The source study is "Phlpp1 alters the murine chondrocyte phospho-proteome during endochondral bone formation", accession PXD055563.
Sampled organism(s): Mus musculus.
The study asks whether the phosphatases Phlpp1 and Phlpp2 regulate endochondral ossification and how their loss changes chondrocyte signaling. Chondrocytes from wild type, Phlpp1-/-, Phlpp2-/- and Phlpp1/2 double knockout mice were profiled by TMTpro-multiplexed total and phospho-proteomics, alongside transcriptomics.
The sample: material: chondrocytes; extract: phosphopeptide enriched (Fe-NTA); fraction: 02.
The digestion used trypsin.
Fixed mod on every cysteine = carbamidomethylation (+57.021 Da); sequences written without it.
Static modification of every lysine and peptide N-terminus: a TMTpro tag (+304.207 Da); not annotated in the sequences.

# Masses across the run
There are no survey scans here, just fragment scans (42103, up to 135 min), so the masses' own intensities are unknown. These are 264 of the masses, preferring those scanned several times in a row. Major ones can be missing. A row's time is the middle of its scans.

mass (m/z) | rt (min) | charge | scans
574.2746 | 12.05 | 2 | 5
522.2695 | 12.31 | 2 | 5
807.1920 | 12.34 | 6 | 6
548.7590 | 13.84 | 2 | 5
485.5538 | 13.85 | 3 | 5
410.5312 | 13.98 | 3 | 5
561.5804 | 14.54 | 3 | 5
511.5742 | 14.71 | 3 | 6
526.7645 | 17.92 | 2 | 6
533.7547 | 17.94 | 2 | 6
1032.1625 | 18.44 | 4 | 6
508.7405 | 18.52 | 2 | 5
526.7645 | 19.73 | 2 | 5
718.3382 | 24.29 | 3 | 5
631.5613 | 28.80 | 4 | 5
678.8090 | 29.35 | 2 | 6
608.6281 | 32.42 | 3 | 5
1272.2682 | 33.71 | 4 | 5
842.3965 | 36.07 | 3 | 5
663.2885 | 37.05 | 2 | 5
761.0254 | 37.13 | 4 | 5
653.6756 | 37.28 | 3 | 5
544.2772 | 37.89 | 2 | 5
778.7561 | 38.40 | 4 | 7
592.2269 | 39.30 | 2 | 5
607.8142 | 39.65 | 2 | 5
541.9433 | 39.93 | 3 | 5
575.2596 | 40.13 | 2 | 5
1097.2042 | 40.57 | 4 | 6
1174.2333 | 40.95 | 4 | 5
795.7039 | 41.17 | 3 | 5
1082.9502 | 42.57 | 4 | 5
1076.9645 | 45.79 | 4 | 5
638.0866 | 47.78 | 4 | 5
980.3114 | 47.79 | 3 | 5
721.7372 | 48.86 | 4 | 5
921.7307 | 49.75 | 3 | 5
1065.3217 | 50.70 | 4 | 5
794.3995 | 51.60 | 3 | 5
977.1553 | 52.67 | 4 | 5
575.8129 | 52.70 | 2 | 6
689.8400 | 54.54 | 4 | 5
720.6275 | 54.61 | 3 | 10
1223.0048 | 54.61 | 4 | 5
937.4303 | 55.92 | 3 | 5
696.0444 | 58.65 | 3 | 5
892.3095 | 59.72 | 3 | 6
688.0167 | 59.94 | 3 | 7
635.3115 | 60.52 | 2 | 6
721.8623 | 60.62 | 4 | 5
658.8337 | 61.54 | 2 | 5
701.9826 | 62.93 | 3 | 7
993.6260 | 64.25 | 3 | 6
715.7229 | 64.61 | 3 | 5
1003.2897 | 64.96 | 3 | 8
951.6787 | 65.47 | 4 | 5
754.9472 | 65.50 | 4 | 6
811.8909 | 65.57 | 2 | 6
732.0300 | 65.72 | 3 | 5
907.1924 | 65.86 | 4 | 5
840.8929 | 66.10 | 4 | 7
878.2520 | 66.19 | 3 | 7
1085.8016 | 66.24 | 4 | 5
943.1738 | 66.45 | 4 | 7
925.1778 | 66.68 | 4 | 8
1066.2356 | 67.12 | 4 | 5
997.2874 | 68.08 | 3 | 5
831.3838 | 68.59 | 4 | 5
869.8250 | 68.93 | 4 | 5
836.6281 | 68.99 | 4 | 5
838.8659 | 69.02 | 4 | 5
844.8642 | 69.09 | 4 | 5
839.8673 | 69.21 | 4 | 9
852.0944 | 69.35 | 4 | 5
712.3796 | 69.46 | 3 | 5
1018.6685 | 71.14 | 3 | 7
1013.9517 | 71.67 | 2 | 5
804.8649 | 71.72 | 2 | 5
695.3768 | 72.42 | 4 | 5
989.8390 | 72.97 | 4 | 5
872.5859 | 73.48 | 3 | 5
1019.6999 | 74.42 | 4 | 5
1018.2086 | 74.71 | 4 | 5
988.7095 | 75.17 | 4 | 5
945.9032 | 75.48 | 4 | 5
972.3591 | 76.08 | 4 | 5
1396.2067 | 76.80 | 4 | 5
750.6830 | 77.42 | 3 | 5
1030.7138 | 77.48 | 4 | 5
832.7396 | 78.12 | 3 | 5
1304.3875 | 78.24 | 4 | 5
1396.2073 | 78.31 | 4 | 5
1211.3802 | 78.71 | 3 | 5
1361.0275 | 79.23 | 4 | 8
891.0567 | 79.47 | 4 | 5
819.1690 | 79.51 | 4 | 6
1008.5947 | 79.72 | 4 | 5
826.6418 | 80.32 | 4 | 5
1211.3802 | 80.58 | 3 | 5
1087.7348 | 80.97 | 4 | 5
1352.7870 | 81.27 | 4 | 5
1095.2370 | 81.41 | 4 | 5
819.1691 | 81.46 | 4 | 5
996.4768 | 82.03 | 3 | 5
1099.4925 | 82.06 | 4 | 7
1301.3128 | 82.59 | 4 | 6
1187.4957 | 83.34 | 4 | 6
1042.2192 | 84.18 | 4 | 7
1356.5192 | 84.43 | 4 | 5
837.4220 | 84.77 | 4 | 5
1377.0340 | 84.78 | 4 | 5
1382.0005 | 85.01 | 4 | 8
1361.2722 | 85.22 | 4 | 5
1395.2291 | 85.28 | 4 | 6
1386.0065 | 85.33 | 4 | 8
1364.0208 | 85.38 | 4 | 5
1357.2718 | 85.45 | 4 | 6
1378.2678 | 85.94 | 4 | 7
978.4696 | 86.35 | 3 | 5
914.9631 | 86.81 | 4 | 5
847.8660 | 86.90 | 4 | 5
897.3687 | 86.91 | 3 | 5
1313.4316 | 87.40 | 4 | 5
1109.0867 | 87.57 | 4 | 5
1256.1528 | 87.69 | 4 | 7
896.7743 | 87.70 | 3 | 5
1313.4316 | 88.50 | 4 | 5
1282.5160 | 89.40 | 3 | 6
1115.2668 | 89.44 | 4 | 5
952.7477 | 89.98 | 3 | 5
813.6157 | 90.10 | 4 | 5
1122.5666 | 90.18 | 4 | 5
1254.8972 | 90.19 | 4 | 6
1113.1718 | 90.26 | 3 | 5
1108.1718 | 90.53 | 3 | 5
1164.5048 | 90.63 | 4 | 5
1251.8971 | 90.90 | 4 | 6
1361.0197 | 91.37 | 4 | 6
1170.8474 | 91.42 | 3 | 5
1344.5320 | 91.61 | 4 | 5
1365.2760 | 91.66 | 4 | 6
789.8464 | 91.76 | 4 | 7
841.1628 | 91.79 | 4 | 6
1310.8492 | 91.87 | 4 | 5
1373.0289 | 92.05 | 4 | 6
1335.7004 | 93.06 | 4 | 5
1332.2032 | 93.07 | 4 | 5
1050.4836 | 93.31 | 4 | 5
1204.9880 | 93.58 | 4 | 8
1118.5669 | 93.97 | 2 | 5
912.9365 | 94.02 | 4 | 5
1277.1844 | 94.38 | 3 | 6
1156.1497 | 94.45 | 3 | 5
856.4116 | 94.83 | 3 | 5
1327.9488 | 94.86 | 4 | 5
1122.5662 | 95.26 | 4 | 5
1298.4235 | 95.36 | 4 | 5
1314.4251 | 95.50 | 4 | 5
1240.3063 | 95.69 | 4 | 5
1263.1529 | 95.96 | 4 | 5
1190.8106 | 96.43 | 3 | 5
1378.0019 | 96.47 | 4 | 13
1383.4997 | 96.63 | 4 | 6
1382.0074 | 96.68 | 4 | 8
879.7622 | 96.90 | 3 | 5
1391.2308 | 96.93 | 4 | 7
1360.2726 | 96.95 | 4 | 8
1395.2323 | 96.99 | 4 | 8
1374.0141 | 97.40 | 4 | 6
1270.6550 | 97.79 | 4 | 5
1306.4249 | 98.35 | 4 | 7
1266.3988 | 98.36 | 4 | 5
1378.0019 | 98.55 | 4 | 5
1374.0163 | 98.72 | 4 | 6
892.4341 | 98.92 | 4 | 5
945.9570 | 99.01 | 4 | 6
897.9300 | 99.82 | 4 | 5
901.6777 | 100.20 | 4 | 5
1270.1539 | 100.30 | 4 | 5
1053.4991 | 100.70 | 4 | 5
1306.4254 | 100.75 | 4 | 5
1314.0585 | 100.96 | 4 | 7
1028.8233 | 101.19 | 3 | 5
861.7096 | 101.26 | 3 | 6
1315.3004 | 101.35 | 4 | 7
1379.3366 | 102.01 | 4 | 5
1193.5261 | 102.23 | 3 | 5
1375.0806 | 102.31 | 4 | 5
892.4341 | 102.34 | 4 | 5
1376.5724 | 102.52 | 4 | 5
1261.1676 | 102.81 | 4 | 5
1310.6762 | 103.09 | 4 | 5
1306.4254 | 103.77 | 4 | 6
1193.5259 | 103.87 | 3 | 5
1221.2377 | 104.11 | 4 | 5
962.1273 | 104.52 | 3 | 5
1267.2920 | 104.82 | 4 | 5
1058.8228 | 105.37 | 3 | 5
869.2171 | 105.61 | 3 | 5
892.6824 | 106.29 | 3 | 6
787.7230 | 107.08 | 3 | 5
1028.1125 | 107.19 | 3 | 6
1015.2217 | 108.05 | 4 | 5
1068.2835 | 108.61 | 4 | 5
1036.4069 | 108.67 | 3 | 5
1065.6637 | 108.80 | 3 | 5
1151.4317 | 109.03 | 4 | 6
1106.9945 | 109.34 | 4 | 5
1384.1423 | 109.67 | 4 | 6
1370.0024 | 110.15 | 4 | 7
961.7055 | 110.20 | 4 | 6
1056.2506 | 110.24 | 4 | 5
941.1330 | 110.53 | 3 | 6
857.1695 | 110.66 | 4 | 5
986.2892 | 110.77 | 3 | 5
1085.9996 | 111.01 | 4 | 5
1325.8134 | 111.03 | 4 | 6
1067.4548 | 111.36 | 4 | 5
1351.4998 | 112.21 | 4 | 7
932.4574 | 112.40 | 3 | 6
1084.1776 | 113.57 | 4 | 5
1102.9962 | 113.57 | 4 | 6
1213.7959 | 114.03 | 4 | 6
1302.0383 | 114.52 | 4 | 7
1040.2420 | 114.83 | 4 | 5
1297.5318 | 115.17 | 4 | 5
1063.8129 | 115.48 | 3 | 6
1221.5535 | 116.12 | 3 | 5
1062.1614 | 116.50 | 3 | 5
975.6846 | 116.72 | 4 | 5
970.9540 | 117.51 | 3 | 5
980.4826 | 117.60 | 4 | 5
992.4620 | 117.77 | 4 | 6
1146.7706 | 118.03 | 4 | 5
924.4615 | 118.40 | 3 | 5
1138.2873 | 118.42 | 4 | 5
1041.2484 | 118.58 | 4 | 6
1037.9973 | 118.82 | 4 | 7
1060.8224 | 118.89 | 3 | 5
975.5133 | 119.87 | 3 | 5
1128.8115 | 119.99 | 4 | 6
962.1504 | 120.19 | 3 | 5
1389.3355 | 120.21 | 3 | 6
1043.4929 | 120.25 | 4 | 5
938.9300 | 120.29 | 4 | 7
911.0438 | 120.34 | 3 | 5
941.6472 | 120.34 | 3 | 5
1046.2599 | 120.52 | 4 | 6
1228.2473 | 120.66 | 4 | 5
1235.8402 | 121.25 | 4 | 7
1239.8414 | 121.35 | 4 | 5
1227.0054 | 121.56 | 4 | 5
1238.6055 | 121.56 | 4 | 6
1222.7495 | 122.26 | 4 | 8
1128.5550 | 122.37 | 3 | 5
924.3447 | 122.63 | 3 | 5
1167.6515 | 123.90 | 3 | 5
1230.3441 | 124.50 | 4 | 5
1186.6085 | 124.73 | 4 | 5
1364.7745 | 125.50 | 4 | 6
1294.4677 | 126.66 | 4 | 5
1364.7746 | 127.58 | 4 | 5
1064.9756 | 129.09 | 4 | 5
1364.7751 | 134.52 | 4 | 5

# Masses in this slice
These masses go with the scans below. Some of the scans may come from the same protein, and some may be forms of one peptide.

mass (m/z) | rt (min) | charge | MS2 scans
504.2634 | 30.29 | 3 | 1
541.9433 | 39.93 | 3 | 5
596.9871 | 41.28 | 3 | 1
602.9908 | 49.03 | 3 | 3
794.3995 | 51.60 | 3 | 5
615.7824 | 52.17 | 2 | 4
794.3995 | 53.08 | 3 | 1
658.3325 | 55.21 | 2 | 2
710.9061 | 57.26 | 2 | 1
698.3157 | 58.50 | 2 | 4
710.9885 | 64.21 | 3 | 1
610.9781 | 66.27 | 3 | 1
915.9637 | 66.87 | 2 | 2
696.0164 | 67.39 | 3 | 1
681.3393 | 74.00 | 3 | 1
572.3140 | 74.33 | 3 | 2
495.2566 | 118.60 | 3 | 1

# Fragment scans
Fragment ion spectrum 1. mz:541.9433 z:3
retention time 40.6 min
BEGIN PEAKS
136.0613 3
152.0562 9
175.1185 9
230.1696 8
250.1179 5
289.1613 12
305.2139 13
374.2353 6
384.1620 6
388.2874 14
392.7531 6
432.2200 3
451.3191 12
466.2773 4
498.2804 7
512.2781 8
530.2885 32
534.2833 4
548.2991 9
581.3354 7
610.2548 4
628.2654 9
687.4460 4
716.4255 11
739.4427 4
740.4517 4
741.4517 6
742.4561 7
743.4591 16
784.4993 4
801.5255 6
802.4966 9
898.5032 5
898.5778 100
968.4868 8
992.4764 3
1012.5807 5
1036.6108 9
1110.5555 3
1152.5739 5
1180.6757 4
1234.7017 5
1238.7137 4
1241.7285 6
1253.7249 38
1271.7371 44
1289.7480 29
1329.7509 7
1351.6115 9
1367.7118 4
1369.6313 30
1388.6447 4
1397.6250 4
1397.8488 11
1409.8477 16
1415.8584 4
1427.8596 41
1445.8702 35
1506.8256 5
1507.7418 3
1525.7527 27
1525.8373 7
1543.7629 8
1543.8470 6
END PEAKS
Annotated peaks:
y1 451.3191
y4 801.5255
y5 898.5778
y3-NH3 687.4460
y4-NH3 784.4993
y4-NH3 2+ 392.7531
b3-H3PO4 628.2654
tag ion 305.2139
What it could be: {"S(+79.97)SS(+79.97)PPPRK": "tentative", "S(+79.97)S(+79.97)SPPPRK": "doubtful", "SS(+79.97)S(+79.97)PPPRK": "doubtful"}

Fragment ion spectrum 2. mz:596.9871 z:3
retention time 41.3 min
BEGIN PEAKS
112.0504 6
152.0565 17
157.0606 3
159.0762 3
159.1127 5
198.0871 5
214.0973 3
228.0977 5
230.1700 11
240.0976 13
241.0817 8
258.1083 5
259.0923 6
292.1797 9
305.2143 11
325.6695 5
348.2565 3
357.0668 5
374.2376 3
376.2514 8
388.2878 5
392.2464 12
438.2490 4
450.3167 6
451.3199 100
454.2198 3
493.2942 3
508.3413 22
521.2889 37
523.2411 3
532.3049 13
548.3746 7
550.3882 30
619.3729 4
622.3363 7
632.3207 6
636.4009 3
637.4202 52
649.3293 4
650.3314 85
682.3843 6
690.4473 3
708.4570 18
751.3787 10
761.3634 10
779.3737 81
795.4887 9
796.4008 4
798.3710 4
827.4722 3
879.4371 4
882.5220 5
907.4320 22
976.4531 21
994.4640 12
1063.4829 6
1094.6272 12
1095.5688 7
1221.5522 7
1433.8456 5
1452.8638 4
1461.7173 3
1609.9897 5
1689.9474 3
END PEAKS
Annotated peaks:
y1 451.3199
y2 550.3882
y3 637.4202
y4 708.4570
y5 795.4887
y6 882.5220
b1 392.2464
b2 521.2889
b3 650.3314
b4 779.3737
b5 907.4320
b6 994.4640
y4-H2O 690.4473
b3-H2O 632.3207
b4-H2O 761.3634
b6-H2O 976.4531
b7-H2O 1063.4829
b9-H2O 1221.5522
a2 493.2942
a3 622.3363
a4 751.3787
a5 879.4371
int. SA 159.0762
int. EQ-H2O 240.0976
int. EE-H2O 241.0817
int. EQ 258.1083
int. EE 259.0923
tag ion 305.2143
What it could be: {"SEEEQSSASVK": "confident"}

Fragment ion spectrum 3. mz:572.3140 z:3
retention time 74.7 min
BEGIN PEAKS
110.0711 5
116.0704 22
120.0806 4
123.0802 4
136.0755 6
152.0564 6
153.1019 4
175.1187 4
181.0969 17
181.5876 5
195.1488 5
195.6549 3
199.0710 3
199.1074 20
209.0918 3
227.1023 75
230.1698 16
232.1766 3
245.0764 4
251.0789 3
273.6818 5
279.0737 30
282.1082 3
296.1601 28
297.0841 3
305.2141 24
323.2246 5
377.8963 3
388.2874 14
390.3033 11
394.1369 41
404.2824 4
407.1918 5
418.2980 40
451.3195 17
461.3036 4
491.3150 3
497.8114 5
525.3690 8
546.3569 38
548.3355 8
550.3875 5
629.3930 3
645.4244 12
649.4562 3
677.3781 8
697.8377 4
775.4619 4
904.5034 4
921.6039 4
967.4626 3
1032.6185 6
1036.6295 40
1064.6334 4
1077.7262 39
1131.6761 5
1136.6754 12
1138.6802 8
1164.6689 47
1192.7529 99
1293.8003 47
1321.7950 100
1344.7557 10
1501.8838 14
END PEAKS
Annotated peaks:
y1 116.0704
y2 297.0841
y3 394.1369
b1 418.2980
b2 546.3569
b3 645.4244
b4 1077.7262
b5 1192.7529
b6 1321.7950
y2-H3PO4 199.1074
y2-H2O 279.0737
y3-H3PO4 296.1601
b8-H3PO4 1501.8838
a1 390.3033
a6 1293.8003
int. EP-H2O 209.0918
int. EP 227.1023
int. DE 245.0764
int. KD 548.3355
int. KDE 677.3781
int. QVKD 775.4619
tag ion 305.2141
What it could be: {"IQVKDEPT(+79.97)P": "confident"}

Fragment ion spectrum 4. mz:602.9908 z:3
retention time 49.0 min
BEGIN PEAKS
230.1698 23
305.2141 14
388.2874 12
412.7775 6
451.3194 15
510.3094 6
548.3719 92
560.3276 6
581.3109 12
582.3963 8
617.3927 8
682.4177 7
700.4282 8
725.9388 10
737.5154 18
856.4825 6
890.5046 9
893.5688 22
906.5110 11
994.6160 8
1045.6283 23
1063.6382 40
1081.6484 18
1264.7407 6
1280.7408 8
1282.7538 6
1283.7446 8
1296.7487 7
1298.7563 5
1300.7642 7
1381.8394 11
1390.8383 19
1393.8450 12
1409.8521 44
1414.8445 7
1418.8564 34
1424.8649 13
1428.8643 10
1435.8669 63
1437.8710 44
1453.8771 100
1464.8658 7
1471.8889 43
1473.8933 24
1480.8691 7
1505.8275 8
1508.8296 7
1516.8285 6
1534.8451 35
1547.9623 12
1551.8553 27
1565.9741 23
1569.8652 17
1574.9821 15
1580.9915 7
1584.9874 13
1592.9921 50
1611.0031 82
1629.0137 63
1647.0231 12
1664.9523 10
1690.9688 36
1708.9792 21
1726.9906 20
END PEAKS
Annotated peaks:
y1 451.3194
y2 548.3719
b1 737.5154
b2 2+ 412.7775
y3-H3PO4 617.3927
b3-H3PO4 893.5688
b4-H3PO4 994.6160
b5-H3PO4 2+ 581.3109
tag ion 305.2141
What it could be: {"KSS(+79.97)TS(+79.97)PK": "tentative", "KSST(+79.97)S(+79.97)PK": "doubtful"}

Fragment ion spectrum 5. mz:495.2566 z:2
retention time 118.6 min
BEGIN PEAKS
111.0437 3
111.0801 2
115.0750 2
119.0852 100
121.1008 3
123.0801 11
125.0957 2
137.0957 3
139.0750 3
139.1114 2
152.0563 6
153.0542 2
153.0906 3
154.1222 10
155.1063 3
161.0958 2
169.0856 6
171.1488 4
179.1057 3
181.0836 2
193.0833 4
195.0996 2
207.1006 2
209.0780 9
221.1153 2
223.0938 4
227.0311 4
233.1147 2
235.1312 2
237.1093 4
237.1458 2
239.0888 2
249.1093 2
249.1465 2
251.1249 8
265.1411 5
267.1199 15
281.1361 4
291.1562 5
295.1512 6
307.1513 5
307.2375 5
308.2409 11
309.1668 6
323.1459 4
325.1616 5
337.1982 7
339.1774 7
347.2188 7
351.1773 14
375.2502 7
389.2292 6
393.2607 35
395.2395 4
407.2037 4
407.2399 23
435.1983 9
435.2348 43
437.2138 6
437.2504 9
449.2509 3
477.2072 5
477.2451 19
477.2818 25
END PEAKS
Annotated peaks: no ion series assigned
What it could be: unknown

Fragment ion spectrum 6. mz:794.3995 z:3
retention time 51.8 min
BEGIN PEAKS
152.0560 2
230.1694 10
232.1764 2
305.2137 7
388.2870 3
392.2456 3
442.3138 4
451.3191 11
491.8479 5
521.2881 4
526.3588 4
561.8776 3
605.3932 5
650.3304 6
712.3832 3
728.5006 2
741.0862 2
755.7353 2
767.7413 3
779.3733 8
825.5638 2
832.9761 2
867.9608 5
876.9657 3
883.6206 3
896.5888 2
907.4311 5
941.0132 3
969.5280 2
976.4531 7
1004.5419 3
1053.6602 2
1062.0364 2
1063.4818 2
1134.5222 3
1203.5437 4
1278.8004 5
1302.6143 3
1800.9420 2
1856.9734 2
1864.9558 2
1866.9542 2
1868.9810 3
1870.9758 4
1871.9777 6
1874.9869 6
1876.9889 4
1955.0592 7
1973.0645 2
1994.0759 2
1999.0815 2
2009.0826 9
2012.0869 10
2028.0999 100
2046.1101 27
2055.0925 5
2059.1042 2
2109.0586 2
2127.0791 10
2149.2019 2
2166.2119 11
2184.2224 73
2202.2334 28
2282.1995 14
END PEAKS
Relative to scan 2, the neutral mass is about 592.24 Da heavier. The peaks in common include scan 2's b1, b2, b3, b4, b5 and y1.
Annotated peaks:
y1 451.3191
y2 883.6206
y2 2+ 442.3138
y3 2+ 491.8479
b1 392.2456
b2 521.2881
b3 650.3304
b4 779.3733
b5 907.4311
y4-H3PO4 2+ 526.3588
y5-H3PO4 2+ 561.8776
y6-H3PO4 2+ 605.3932
b6-H3PO4 976.4531
b7-H3PO4 1063.4818
b8-H3PO4 1134.5222
tag ion 305.2137
What it could be: {"SEEEQS(+79.97)SAS(+79.97)VKK": "fairly confident"}

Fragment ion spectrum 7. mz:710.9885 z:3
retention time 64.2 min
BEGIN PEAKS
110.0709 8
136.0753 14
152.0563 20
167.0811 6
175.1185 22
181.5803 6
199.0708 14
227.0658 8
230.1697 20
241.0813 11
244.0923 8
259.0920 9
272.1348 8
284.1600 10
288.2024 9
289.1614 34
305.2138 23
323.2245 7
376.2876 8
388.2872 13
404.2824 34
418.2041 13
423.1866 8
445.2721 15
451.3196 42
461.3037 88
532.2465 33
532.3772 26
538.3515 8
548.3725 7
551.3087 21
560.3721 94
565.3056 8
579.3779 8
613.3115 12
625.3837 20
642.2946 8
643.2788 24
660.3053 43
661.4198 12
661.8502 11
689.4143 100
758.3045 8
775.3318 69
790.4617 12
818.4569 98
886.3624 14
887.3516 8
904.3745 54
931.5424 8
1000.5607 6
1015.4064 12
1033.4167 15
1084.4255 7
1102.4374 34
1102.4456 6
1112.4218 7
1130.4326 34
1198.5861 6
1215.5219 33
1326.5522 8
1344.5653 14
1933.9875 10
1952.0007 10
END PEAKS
Annotated peaks:
y1 175.1185
y2 289.1614
y3 418.2041
y4 532.2465
y5 660.3053
y6 775.3318
y7 904.3745
y8 1033.4167
b1 404.2824
b2 461.3037
b3 560.3721
b4 689.4143
b5 818.4569
b6 931.5424
y2-NH3 272.1348
y5-H2O 642.2946
y5-NH3 643.2788
y6-NH3 758.3045
y7-H2O 886.3624
y7-NH3 887.3516
y8-H2O 1015.4064
y9-H3PO4 1102.4374
y10-H3PO4 1215.5219
y11-H3PO4 1344.5653
b7-H3PO4 1000.5607
a1 376.2876
a3 532.3772
a4 661.4198
a5 790.4617
int. EE-H2O 241.0813
int. DQ 244.0923
int. EE 259.0920
tag ion 305.2138
What it could be: {"VGVEELS(+79.97)EEDQNENR": "confident"}

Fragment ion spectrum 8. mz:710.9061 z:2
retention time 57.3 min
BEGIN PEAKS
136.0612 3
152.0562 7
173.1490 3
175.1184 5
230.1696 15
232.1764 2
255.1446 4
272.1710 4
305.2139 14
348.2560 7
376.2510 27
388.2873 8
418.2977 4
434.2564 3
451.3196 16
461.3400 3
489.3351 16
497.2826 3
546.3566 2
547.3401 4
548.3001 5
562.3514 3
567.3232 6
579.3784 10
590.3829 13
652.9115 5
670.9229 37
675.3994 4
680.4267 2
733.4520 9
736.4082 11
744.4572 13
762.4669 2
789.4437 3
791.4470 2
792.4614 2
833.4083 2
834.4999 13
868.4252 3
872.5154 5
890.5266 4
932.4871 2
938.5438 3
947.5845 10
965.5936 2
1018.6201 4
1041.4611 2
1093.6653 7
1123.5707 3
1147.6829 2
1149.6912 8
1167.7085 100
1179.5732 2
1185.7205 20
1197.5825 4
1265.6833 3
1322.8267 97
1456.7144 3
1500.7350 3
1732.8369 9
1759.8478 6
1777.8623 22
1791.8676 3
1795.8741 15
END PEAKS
Annotated peaks:
y1 451.3196
y2 579.3784
b1 376.2510
b2 489.3351
b3 590.3829
y2-NH3 562.3514
y4-H3PO4 733.4520
y5-H3PO4 834.4999
y6-H3PO4 947.5845
b5-H3PO4 744.4572
b6-H3PO4 872.5154
a1 348.2560
a2 461.3400
tag ion 305.2139
What it could be: {"AITAT(+79.97)QK": "confident"}

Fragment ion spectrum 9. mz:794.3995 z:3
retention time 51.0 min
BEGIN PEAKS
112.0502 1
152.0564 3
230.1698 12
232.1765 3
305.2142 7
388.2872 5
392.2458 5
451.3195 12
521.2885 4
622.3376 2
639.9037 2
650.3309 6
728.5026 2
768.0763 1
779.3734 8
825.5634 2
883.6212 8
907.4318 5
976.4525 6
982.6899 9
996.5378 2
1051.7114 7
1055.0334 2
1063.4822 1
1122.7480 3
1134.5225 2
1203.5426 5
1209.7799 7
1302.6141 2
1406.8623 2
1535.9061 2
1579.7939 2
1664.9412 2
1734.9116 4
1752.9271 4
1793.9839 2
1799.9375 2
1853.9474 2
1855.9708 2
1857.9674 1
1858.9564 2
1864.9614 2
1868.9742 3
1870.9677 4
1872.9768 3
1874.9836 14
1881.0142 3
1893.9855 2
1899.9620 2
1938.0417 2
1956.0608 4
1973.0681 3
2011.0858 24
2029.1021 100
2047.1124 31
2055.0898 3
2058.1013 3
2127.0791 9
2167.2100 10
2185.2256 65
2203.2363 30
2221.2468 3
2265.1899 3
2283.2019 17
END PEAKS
Same precursor as scan 6. Recurring here: scan 6's b1, b2, b3, b4, b5, y1 and y2.
Annotated peaks:
y1 451.3195
y2 883.6212
y3 982.6899
b1 392.2458
b2 521.2885
b3 650.3309
b4 779.3734
b5 907.4318
y4-H3PO4 1051.7114
y5-H3PO4 1122.7480
y6-H3PO4 1209.7799
b6-H3PO4 976.4525
b7-H3PO4 1063.4822
b8-H3PO4 1134.5225
a3 622.3376
tag ion 305.2142
What it could be: {"SEEEQS(+79.97)SAS(+79.97)VKK": "fairly confident"}

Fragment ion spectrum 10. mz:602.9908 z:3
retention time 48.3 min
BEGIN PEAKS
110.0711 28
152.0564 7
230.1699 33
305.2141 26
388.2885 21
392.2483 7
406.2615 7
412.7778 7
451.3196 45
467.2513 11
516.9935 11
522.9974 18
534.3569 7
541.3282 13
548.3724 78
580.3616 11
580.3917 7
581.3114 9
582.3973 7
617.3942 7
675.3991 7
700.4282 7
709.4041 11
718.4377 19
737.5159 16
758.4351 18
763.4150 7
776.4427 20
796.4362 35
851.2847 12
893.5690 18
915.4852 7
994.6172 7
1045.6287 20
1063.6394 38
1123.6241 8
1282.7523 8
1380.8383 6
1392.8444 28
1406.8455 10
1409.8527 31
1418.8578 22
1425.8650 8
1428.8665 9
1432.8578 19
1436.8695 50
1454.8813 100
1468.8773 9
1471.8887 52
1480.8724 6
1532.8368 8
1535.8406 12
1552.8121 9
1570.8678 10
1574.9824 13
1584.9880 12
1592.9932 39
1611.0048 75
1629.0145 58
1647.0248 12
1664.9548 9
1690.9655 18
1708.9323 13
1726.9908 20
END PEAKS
Annotated peaks:
y1 451.3196
y2 548.3724
b1 737.5159
b2 2+ 412.7778
y3-H3PO4 617.3942
y4-H3PO4 718.4377
b3-H3PO4 893.5690
b4-H3PO4 994.6172
b5-H3PO4 2+ 581.3114
tag ion 305.2141
What it could be: {"KSS(+79.97)TS(+79.97)PK": "fairly confident"}

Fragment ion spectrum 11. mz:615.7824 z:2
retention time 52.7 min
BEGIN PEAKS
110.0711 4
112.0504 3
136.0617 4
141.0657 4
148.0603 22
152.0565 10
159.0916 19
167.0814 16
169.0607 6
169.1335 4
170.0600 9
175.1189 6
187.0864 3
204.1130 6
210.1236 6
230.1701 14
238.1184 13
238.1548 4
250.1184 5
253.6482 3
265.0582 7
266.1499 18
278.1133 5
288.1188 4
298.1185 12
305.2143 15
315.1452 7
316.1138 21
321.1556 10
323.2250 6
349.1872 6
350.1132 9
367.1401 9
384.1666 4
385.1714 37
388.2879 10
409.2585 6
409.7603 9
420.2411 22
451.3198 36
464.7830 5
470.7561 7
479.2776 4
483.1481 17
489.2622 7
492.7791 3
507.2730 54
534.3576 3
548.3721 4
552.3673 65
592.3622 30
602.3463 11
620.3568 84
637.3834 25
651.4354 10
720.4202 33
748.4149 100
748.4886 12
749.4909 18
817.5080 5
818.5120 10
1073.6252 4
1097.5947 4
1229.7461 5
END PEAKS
Annotated peaks:
y1 148.0603
y4 483.1481
b1 420.2411
b2 507.2730
b3 620.3568
b4 748.4149
y3-H3PO4 288.1188
y4-H3PO4 385.1714
b2-H2O 489.2622
b3-H2O 602.3463
a2 479.2776
a3 592.3622
a4 720.4202
int. PS(+79.97) 265.0582
tag ion 305.2143
What it could be: {"DSLQPS(+79.97)AE": "confident"}

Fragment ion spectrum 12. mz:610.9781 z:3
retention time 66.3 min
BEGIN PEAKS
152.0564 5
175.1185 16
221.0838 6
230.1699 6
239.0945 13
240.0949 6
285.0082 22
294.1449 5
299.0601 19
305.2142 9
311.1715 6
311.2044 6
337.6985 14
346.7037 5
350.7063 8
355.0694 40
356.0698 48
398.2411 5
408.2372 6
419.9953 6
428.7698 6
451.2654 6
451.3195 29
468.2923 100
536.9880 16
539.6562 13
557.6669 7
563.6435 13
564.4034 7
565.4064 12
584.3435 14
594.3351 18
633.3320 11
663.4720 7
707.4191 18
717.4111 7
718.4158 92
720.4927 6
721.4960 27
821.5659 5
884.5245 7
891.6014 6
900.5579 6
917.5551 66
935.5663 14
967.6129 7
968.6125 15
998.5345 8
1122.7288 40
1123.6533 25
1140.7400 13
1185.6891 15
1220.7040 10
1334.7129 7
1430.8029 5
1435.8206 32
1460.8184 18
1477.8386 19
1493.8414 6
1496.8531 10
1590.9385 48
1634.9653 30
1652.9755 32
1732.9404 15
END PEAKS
Annotated peaks:
y1 175.1185
y4 468.2923
y4-NH3 451.2654
y6-H3PO4 594.3351
y7-H3PO4 707.4191
y9-H3PO4 917.5551
b4-H3PO4 718.4158
b5-H3PO4 2+ 408.2372
b9-H3PO4 2+ 633.3320
tag ion 305.2142
What it could be: {"RSTS(+79.97)PIIGS(+79.97)PPVR": "fairly confident"}

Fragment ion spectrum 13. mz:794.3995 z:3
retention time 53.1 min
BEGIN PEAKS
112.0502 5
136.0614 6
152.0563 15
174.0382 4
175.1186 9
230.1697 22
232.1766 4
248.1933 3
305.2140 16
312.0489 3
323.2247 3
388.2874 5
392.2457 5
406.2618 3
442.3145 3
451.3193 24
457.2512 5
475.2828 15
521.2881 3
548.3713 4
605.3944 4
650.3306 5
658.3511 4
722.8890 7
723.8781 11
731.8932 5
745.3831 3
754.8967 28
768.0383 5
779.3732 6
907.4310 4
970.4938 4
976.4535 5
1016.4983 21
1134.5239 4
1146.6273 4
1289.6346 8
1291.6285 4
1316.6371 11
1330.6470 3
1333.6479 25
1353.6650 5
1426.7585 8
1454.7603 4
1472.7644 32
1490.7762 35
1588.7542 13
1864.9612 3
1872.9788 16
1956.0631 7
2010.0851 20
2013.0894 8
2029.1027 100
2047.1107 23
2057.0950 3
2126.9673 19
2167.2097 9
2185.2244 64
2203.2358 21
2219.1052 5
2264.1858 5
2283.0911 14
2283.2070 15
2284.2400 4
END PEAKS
Same precursor as scan 6. The peaks in common include scan 6's b1, b2, b3, b4, b5, y1 and y2 2+.
Annotated peaks:
y1 451.3193
y2 2+ 442.3145
b1 392.2457
b2 521.2881
b3 650.3306
b4 779.3732
b5 907.4310
y6-H3PO4 2+ 605.3944
b6-H3PO4 976.4535
b8-H3PO4 1134.5239
tag ion 305.2140
What it could be: {"SEEEQS(+79.97)SAS(+79.97)VKK": "leaning", "SEEEQS(+79.97)S(+79.97)ASVKK": "doubtful"}

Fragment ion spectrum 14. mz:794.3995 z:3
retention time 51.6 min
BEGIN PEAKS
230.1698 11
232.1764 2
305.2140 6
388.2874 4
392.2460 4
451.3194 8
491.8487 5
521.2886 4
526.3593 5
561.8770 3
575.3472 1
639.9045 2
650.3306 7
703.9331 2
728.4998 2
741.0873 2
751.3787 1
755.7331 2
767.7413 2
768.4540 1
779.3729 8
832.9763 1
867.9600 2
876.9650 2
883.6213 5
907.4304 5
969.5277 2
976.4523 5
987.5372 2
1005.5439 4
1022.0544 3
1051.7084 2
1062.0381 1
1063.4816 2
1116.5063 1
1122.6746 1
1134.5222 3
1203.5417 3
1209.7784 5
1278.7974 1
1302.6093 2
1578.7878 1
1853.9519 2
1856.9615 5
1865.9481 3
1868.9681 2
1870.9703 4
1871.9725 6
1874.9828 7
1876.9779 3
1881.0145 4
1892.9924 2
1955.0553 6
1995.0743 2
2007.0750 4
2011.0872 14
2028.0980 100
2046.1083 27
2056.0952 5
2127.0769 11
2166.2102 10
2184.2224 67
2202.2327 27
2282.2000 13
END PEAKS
The same precursor as scan 6 and at about the same time. Recurring here: that scan's b1, b2, b3, b4, b5, y1, y2 and y3 2+.
Annotated peaks:
y1 451.3194
y2 883.6213
y3 2+ 491.8487
y4 2+ 575.3472
b1 392.2460
b2 521.2886
b3 650.3306
b4 779.3729
b5 907.4304
y4-H3PO4 1051.7084
y4-H3PO4 2+ 526.3593
y5-H3PO4 2+ 561.8770
y6-H3PO4 1209.7784
b6-H3PO4 976.4523
b7-H3PO4 1063.4816
b8-H3PO4 1134.5222
a4 751.3787
tag ion 305.2140
What it could be: {"SEEEQS(+79.97)SAS(+79.97)VKK": "fairly confident"}

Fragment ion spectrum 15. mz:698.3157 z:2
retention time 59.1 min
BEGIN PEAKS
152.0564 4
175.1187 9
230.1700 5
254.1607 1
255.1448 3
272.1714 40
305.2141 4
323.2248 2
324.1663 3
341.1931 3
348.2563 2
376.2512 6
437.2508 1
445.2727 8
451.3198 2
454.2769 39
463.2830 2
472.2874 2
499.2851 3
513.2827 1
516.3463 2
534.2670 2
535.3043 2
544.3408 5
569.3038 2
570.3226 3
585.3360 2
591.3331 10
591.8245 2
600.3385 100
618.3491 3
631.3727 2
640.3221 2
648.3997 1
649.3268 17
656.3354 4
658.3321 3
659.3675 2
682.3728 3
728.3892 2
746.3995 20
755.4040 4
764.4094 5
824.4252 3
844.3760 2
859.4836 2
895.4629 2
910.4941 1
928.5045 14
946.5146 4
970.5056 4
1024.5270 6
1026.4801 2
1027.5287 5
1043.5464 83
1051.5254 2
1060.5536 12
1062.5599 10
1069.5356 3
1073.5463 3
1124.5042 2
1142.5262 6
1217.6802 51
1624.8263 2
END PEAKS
Annotated peaks:
y1 175.1187
y2 272.1714
b1 376.2512
b5 844.3760
y2-H2O 254.1607
y2-NH3 255.1448
y3-H3PO4 341.1931
y4-H3PO4 454.2769
y5-H3PO4 569.3038
y6-H3PO4 656.3354
y7-H3PO4 755.4040
b2-H3PO4 445.2727
b3-H3PO4 544.3408
b4-H3PO4 631.3727
b5-H3PO4 746.3995
b6-H3PO4 859.4836
b7-H3PO4 1026.4801
a1 348.2563
parent-H3PO4 2+ 649.3268
tag ion 305.2141
What it could be: {"AS(+79.97)VSDLS(+79.97)PR": "confident"}

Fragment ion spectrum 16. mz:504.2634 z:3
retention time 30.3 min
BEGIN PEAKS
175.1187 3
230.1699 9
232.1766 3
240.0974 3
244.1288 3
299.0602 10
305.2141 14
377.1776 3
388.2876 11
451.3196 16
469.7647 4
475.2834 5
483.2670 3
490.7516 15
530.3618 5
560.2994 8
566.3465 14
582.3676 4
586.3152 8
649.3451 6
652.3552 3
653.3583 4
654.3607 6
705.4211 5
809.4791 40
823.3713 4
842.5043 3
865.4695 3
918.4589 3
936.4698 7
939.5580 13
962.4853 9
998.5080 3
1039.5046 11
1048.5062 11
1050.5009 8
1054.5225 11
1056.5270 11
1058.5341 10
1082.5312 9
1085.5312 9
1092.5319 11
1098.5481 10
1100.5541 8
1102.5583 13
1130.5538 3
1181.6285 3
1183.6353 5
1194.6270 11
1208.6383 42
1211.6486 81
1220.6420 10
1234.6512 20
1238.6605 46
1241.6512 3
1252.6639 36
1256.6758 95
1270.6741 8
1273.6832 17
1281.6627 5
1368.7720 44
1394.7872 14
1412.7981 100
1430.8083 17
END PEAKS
Annotated peaks:
y1 451.3196
y2 566.3465
y4 809.4791
y5 2+ 469.7647
y3-NH3 705.4211
b2-H3PO4 475.2834
b6-H3PO4 962.4853
tag ion 305.2141
What it could be: {"T(+79.97)SESRDK": "tentative", "TS(+79.97)ESRDK": "doubtful"}

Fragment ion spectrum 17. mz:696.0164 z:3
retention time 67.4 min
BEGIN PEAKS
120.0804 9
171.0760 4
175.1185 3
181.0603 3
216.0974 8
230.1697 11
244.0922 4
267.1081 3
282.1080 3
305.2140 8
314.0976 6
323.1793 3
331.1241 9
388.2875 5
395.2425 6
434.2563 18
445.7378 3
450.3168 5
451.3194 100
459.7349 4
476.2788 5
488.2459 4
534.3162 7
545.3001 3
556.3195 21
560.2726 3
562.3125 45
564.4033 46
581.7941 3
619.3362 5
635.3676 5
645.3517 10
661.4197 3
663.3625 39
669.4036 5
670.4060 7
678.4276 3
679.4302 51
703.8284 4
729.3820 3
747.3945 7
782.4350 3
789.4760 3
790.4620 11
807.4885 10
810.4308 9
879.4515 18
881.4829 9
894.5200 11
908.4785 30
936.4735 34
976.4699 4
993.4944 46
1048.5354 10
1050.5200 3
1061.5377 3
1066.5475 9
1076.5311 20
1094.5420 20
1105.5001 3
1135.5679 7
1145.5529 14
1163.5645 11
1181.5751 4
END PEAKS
Annotated peaks:
y1 451.3194
y2 564.4033
y3 679.4302
y4 807.4885
y5 894.5200
b1 434.2563
b2 562.3125
b3 663.3625
b4 810.4308
y3-H2O 661.4197
y4-H2O 789.4760
y4-NH3 790.4620
y4-H2O 2+ 395.2425
y10-NH3 2+ 703.8284
b3-H2O 645.3517
b5-H3PO4 879.4515
b6-H3PO4 936.4735
b7-H3PO4 993.4944
b8-H3PO4 1094.5420
b9-H3PO4 1181.5751
a2 534.3162
a3 635.3676
a4 782.4350
int. SQ 216.0974
int. QD 244.0922
int. SQD 331.1241
immonium F 120.0804
tag ion 305.2140
What it could be: {"EQTFS(+79.97)GGTSQDIK": "confident"}

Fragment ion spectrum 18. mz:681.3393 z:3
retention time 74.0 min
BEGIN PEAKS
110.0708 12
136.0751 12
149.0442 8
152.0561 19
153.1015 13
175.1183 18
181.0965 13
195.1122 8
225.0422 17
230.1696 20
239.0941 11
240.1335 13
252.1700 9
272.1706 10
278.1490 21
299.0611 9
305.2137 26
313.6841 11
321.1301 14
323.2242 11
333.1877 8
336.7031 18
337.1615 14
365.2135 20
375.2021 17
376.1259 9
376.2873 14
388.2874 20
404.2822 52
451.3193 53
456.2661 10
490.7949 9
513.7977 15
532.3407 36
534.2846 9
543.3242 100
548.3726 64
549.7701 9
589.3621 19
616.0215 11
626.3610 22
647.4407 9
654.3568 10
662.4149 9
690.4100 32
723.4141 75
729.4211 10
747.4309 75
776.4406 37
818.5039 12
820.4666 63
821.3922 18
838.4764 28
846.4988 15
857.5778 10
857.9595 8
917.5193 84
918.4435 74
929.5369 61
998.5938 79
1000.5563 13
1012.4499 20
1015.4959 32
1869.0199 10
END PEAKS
Annotated peaks:
y1 175.1183
y3 333.1877
y5 543.3242
y7 821.3922
y8 918.4435
y9 1015.4959
b1 404.2822
b2 532.3407
b3 589.3621
b4 690.4100
b5 747.4309
b6 846.4988
y6-H3PO4 626.3610
y6-H3PO4 2+ 313.6841
y7-H3PO4 723.4141
y8-H3PO4 820.4666
y9-H3PO4 917.5193
y10-H3PO4 2+ 549.7701
b5-H2O 729.4211
b7-H3PO4 929.5369
a1 376.2873
a4 662.4149
a6 818.5039
int. PP 195.1122
int. T(+79.97)PP 376.1259
tag ion 305.2137
What it could be: {"VQGTGVT(+79.97)PPPT(+79.97)PLGTR": "confident"}

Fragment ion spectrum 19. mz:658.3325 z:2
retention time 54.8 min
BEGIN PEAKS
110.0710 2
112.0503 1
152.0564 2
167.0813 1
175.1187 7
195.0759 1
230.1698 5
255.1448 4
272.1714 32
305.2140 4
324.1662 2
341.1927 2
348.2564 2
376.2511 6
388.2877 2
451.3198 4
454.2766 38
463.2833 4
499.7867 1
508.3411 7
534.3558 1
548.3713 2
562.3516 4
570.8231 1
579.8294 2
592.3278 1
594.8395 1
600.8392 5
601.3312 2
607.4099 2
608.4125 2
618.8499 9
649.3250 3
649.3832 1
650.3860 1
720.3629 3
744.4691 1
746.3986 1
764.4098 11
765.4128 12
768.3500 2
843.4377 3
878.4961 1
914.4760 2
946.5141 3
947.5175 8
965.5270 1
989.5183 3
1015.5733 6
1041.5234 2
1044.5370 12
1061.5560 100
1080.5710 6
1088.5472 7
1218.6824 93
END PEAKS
Against scan 15, this peptide measures about 79.97 Da lighter. The peaks in common include scan 15's b1, y1 and y2. Moved by the same mass: that scan's b5 to 764.4098.
Annotated peaks:
y1 175.1187
y2 272.1714
b1 376.2511
b2 463.2833
b3 562.3516
b4 649.3832
b5 764.4098
y2-NH3 255.1448
y3-H3PO4 341.1927
y4-H3PO4 454.2766
b5-H2O 746.3986
b7-H3PO4 946.5141
a1 348.2564
a3 534.3558
parent-H2O 2+ 649.3250
tag ion 305.2140
What it could be: {"ASVSDLS(+79.97)PR": "confident"}

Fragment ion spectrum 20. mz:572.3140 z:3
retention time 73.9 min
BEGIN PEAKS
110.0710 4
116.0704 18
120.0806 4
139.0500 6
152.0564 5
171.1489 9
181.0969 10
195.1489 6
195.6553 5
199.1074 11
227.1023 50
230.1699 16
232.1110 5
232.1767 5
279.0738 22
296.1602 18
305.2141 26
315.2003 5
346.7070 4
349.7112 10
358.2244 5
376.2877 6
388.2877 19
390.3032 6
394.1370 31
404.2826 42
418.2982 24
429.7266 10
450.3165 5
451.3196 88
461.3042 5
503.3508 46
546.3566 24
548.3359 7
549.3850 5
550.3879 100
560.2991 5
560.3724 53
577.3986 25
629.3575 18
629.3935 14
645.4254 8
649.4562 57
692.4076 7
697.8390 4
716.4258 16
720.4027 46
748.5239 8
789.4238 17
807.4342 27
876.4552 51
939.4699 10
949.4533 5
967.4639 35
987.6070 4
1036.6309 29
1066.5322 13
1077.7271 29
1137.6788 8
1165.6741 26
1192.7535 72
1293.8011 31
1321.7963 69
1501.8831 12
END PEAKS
The same precursor as scan 3. Recurring here: scan 3's b1, b2, b3, b4, b5, b6, y1 and y3.
Annotated peaks:
y1 116.0704
y3 394.1370
b1 418.2982
b2 546.3566
b3 645.4254
b4 1077.7271
b5 1192.7535
b6 1321.7963
y2-H3PO4 199.1074
y2-H2O 279.0738
y3-H3PO4 296.1602
b8-H3PO4 1501.8831
a1 390.3032
a6 1293.8011
tag ion 305.2141
What it could be: {"IQVKDEPT(+79.97)P": "confident"}
Further peaks fit a co-eluting peptide: VVGCSCVVVK [z=3] - y1 451.3196, b2 503.3508, y2 550.3879, b3 560.3724, y3 649.4562, b4 720.4027, y4 748.5239, b5 807.4342, b6 967.4639, b7 1066.5322

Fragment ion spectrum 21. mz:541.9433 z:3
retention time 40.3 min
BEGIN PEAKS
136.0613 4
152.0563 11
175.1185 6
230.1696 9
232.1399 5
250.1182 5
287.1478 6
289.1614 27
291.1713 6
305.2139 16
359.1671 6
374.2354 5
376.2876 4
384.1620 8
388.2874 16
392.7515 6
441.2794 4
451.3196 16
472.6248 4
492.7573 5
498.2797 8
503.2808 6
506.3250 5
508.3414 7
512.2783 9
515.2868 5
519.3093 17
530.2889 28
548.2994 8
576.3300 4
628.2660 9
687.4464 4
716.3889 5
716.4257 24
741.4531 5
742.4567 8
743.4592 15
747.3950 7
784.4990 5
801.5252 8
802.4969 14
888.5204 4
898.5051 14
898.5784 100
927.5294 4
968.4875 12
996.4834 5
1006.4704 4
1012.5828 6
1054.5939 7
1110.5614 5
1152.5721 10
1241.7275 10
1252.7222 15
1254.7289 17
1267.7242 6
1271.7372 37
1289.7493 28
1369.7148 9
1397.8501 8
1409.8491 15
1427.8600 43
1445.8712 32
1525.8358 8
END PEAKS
Annotated peaks:
y1 451.3196
y4 801.5252
y5 898.5784
y3-NH3 687.4464
y4-NH3 784.4990
y4-NH3 2+ 392.7515
y5-NH3 2+ 441.2794
b3-H3PO4 628.2660
tag ion 305.2139
What it could be: {"S(+79.97)SS(+79.97)PPPRK": "tentative", "S(+79.97)S(+79.97)SPPPRK": "doubtful", "SS(+79.97)S(+79.97)PPPRK": "doubtful"}

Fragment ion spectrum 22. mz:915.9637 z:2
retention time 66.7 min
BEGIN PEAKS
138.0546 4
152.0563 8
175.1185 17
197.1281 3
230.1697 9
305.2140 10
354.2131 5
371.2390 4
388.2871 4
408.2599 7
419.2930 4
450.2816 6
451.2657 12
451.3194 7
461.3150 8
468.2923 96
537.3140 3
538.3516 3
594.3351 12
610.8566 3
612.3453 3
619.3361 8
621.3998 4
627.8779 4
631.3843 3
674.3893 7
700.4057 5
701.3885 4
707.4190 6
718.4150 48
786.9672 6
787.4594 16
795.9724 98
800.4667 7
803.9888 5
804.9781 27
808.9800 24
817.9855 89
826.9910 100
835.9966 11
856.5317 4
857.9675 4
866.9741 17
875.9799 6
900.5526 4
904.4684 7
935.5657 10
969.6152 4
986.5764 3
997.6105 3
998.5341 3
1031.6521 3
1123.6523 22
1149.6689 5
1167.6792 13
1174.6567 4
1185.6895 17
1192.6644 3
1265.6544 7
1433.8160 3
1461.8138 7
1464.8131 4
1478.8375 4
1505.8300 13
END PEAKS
Annotated peaks:
y1 175.1185
y3 371.2390
y4 468.2923
b1 461.3150
y3-NH3 354.2131
y4-H2O 450.2816
y4-NH3 451.2657
y5-H3PO4 537.3140
y6-H3PO4 594.3351
y7-H3PO4 707.4190
b3-H2O 631.3843
b4-H3PO4 718.4150
b9-H3PO4 1265.6544
a3 621.3998
parent-H3PO4 2+ 866.9741
tag ion 305.2140
What it could be: {"RSTS(+79.97)PIIGS(+79.97)PPVR": "leaning", "RS(+79.97)TSPIIGS(+79.97)PPVR": "doubtful", "RST(+79.97)SPIIGS(+79.97)PPVR": "doubtful"}

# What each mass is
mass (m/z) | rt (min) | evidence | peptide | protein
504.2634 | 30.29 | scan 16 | T(+79.97)SESRDK (site uncertain) | Thrap3
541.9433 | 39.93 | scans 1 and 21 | S(+79.97)SS(+79.97)PPPRK (site uncertain) | Thrap3
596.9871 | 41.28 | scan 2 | SEEEQSSASVK | Hnrnpc
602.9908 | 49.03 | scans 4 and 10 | KSS(+79.97)TS(+79.97)PK | Thrap3
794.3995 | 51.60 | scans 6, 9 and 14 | SEEEQS(+79.97)SAS(+79.97)VKK | Hnrnpc
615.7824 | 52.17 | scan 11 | DSLQPS(+79.97)AE | Thrap3
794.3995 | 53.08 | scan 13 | SEEEQS(+79.97)SAS(+79.97)VKK (site uncertain) | Hnrnpc
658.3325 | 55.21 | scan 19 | ASVSDLS(+79.97)PR | Thrap3
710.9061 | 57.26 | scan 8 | AITAT(+79.97)QK | Gapdh
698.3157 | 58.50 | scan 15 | AS(+79.97)VSDLS(+79.97)PR | Thrap3
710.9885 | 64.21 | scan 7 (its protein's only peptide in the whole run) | VGVEELS(+79.97)EEDQNENR | Slc9a7 (rests on one peptide)
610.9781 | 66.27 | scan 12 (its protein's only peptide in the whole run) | RSTS(+79.97)PIIGS(+79.97)PPVR | Patl1 (rests on one peptide)
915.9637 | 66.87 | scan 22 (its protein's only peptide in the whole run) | RSTS(+79.97)PIIGS(+79.97)PPVR (site uncertain) | Patl1 (rests on one peptide)
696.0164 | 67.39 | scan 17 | EQTFS(+79.97)GGTSQDIK | Thrap3
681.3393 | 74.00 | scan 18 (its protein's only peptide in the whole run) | VQGTGVT(+79.97)PPPT(+79.97)PLGTR | Pdxdc1 (rests on one peptide)
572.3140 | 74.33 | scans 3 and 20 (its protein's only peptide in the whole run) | IQVKDEPT(+79.97)P | Dhrs13 (rests on one peptide)
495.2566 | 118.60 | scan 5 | unknown | -

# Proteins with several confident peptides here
- Scans 1, 4, 10, 11, 15, 16, 17, 19 and 21: 6 peptides of Thyroid hormone receptor-associated protein 3 (Thrap3, Q569Z6). These scans cover residues 203-215, 237-245, 530-544, 911-917 and 944-951 of its 951 residues.
- Scans 2, 6, 9, 13 and 14: 2 peptides of Heterogeneous nuclear ribonucleoproteins C1/C2 (Hnrnpc, Q9Z204). These scans cover residues 241-252 of its 313 residues.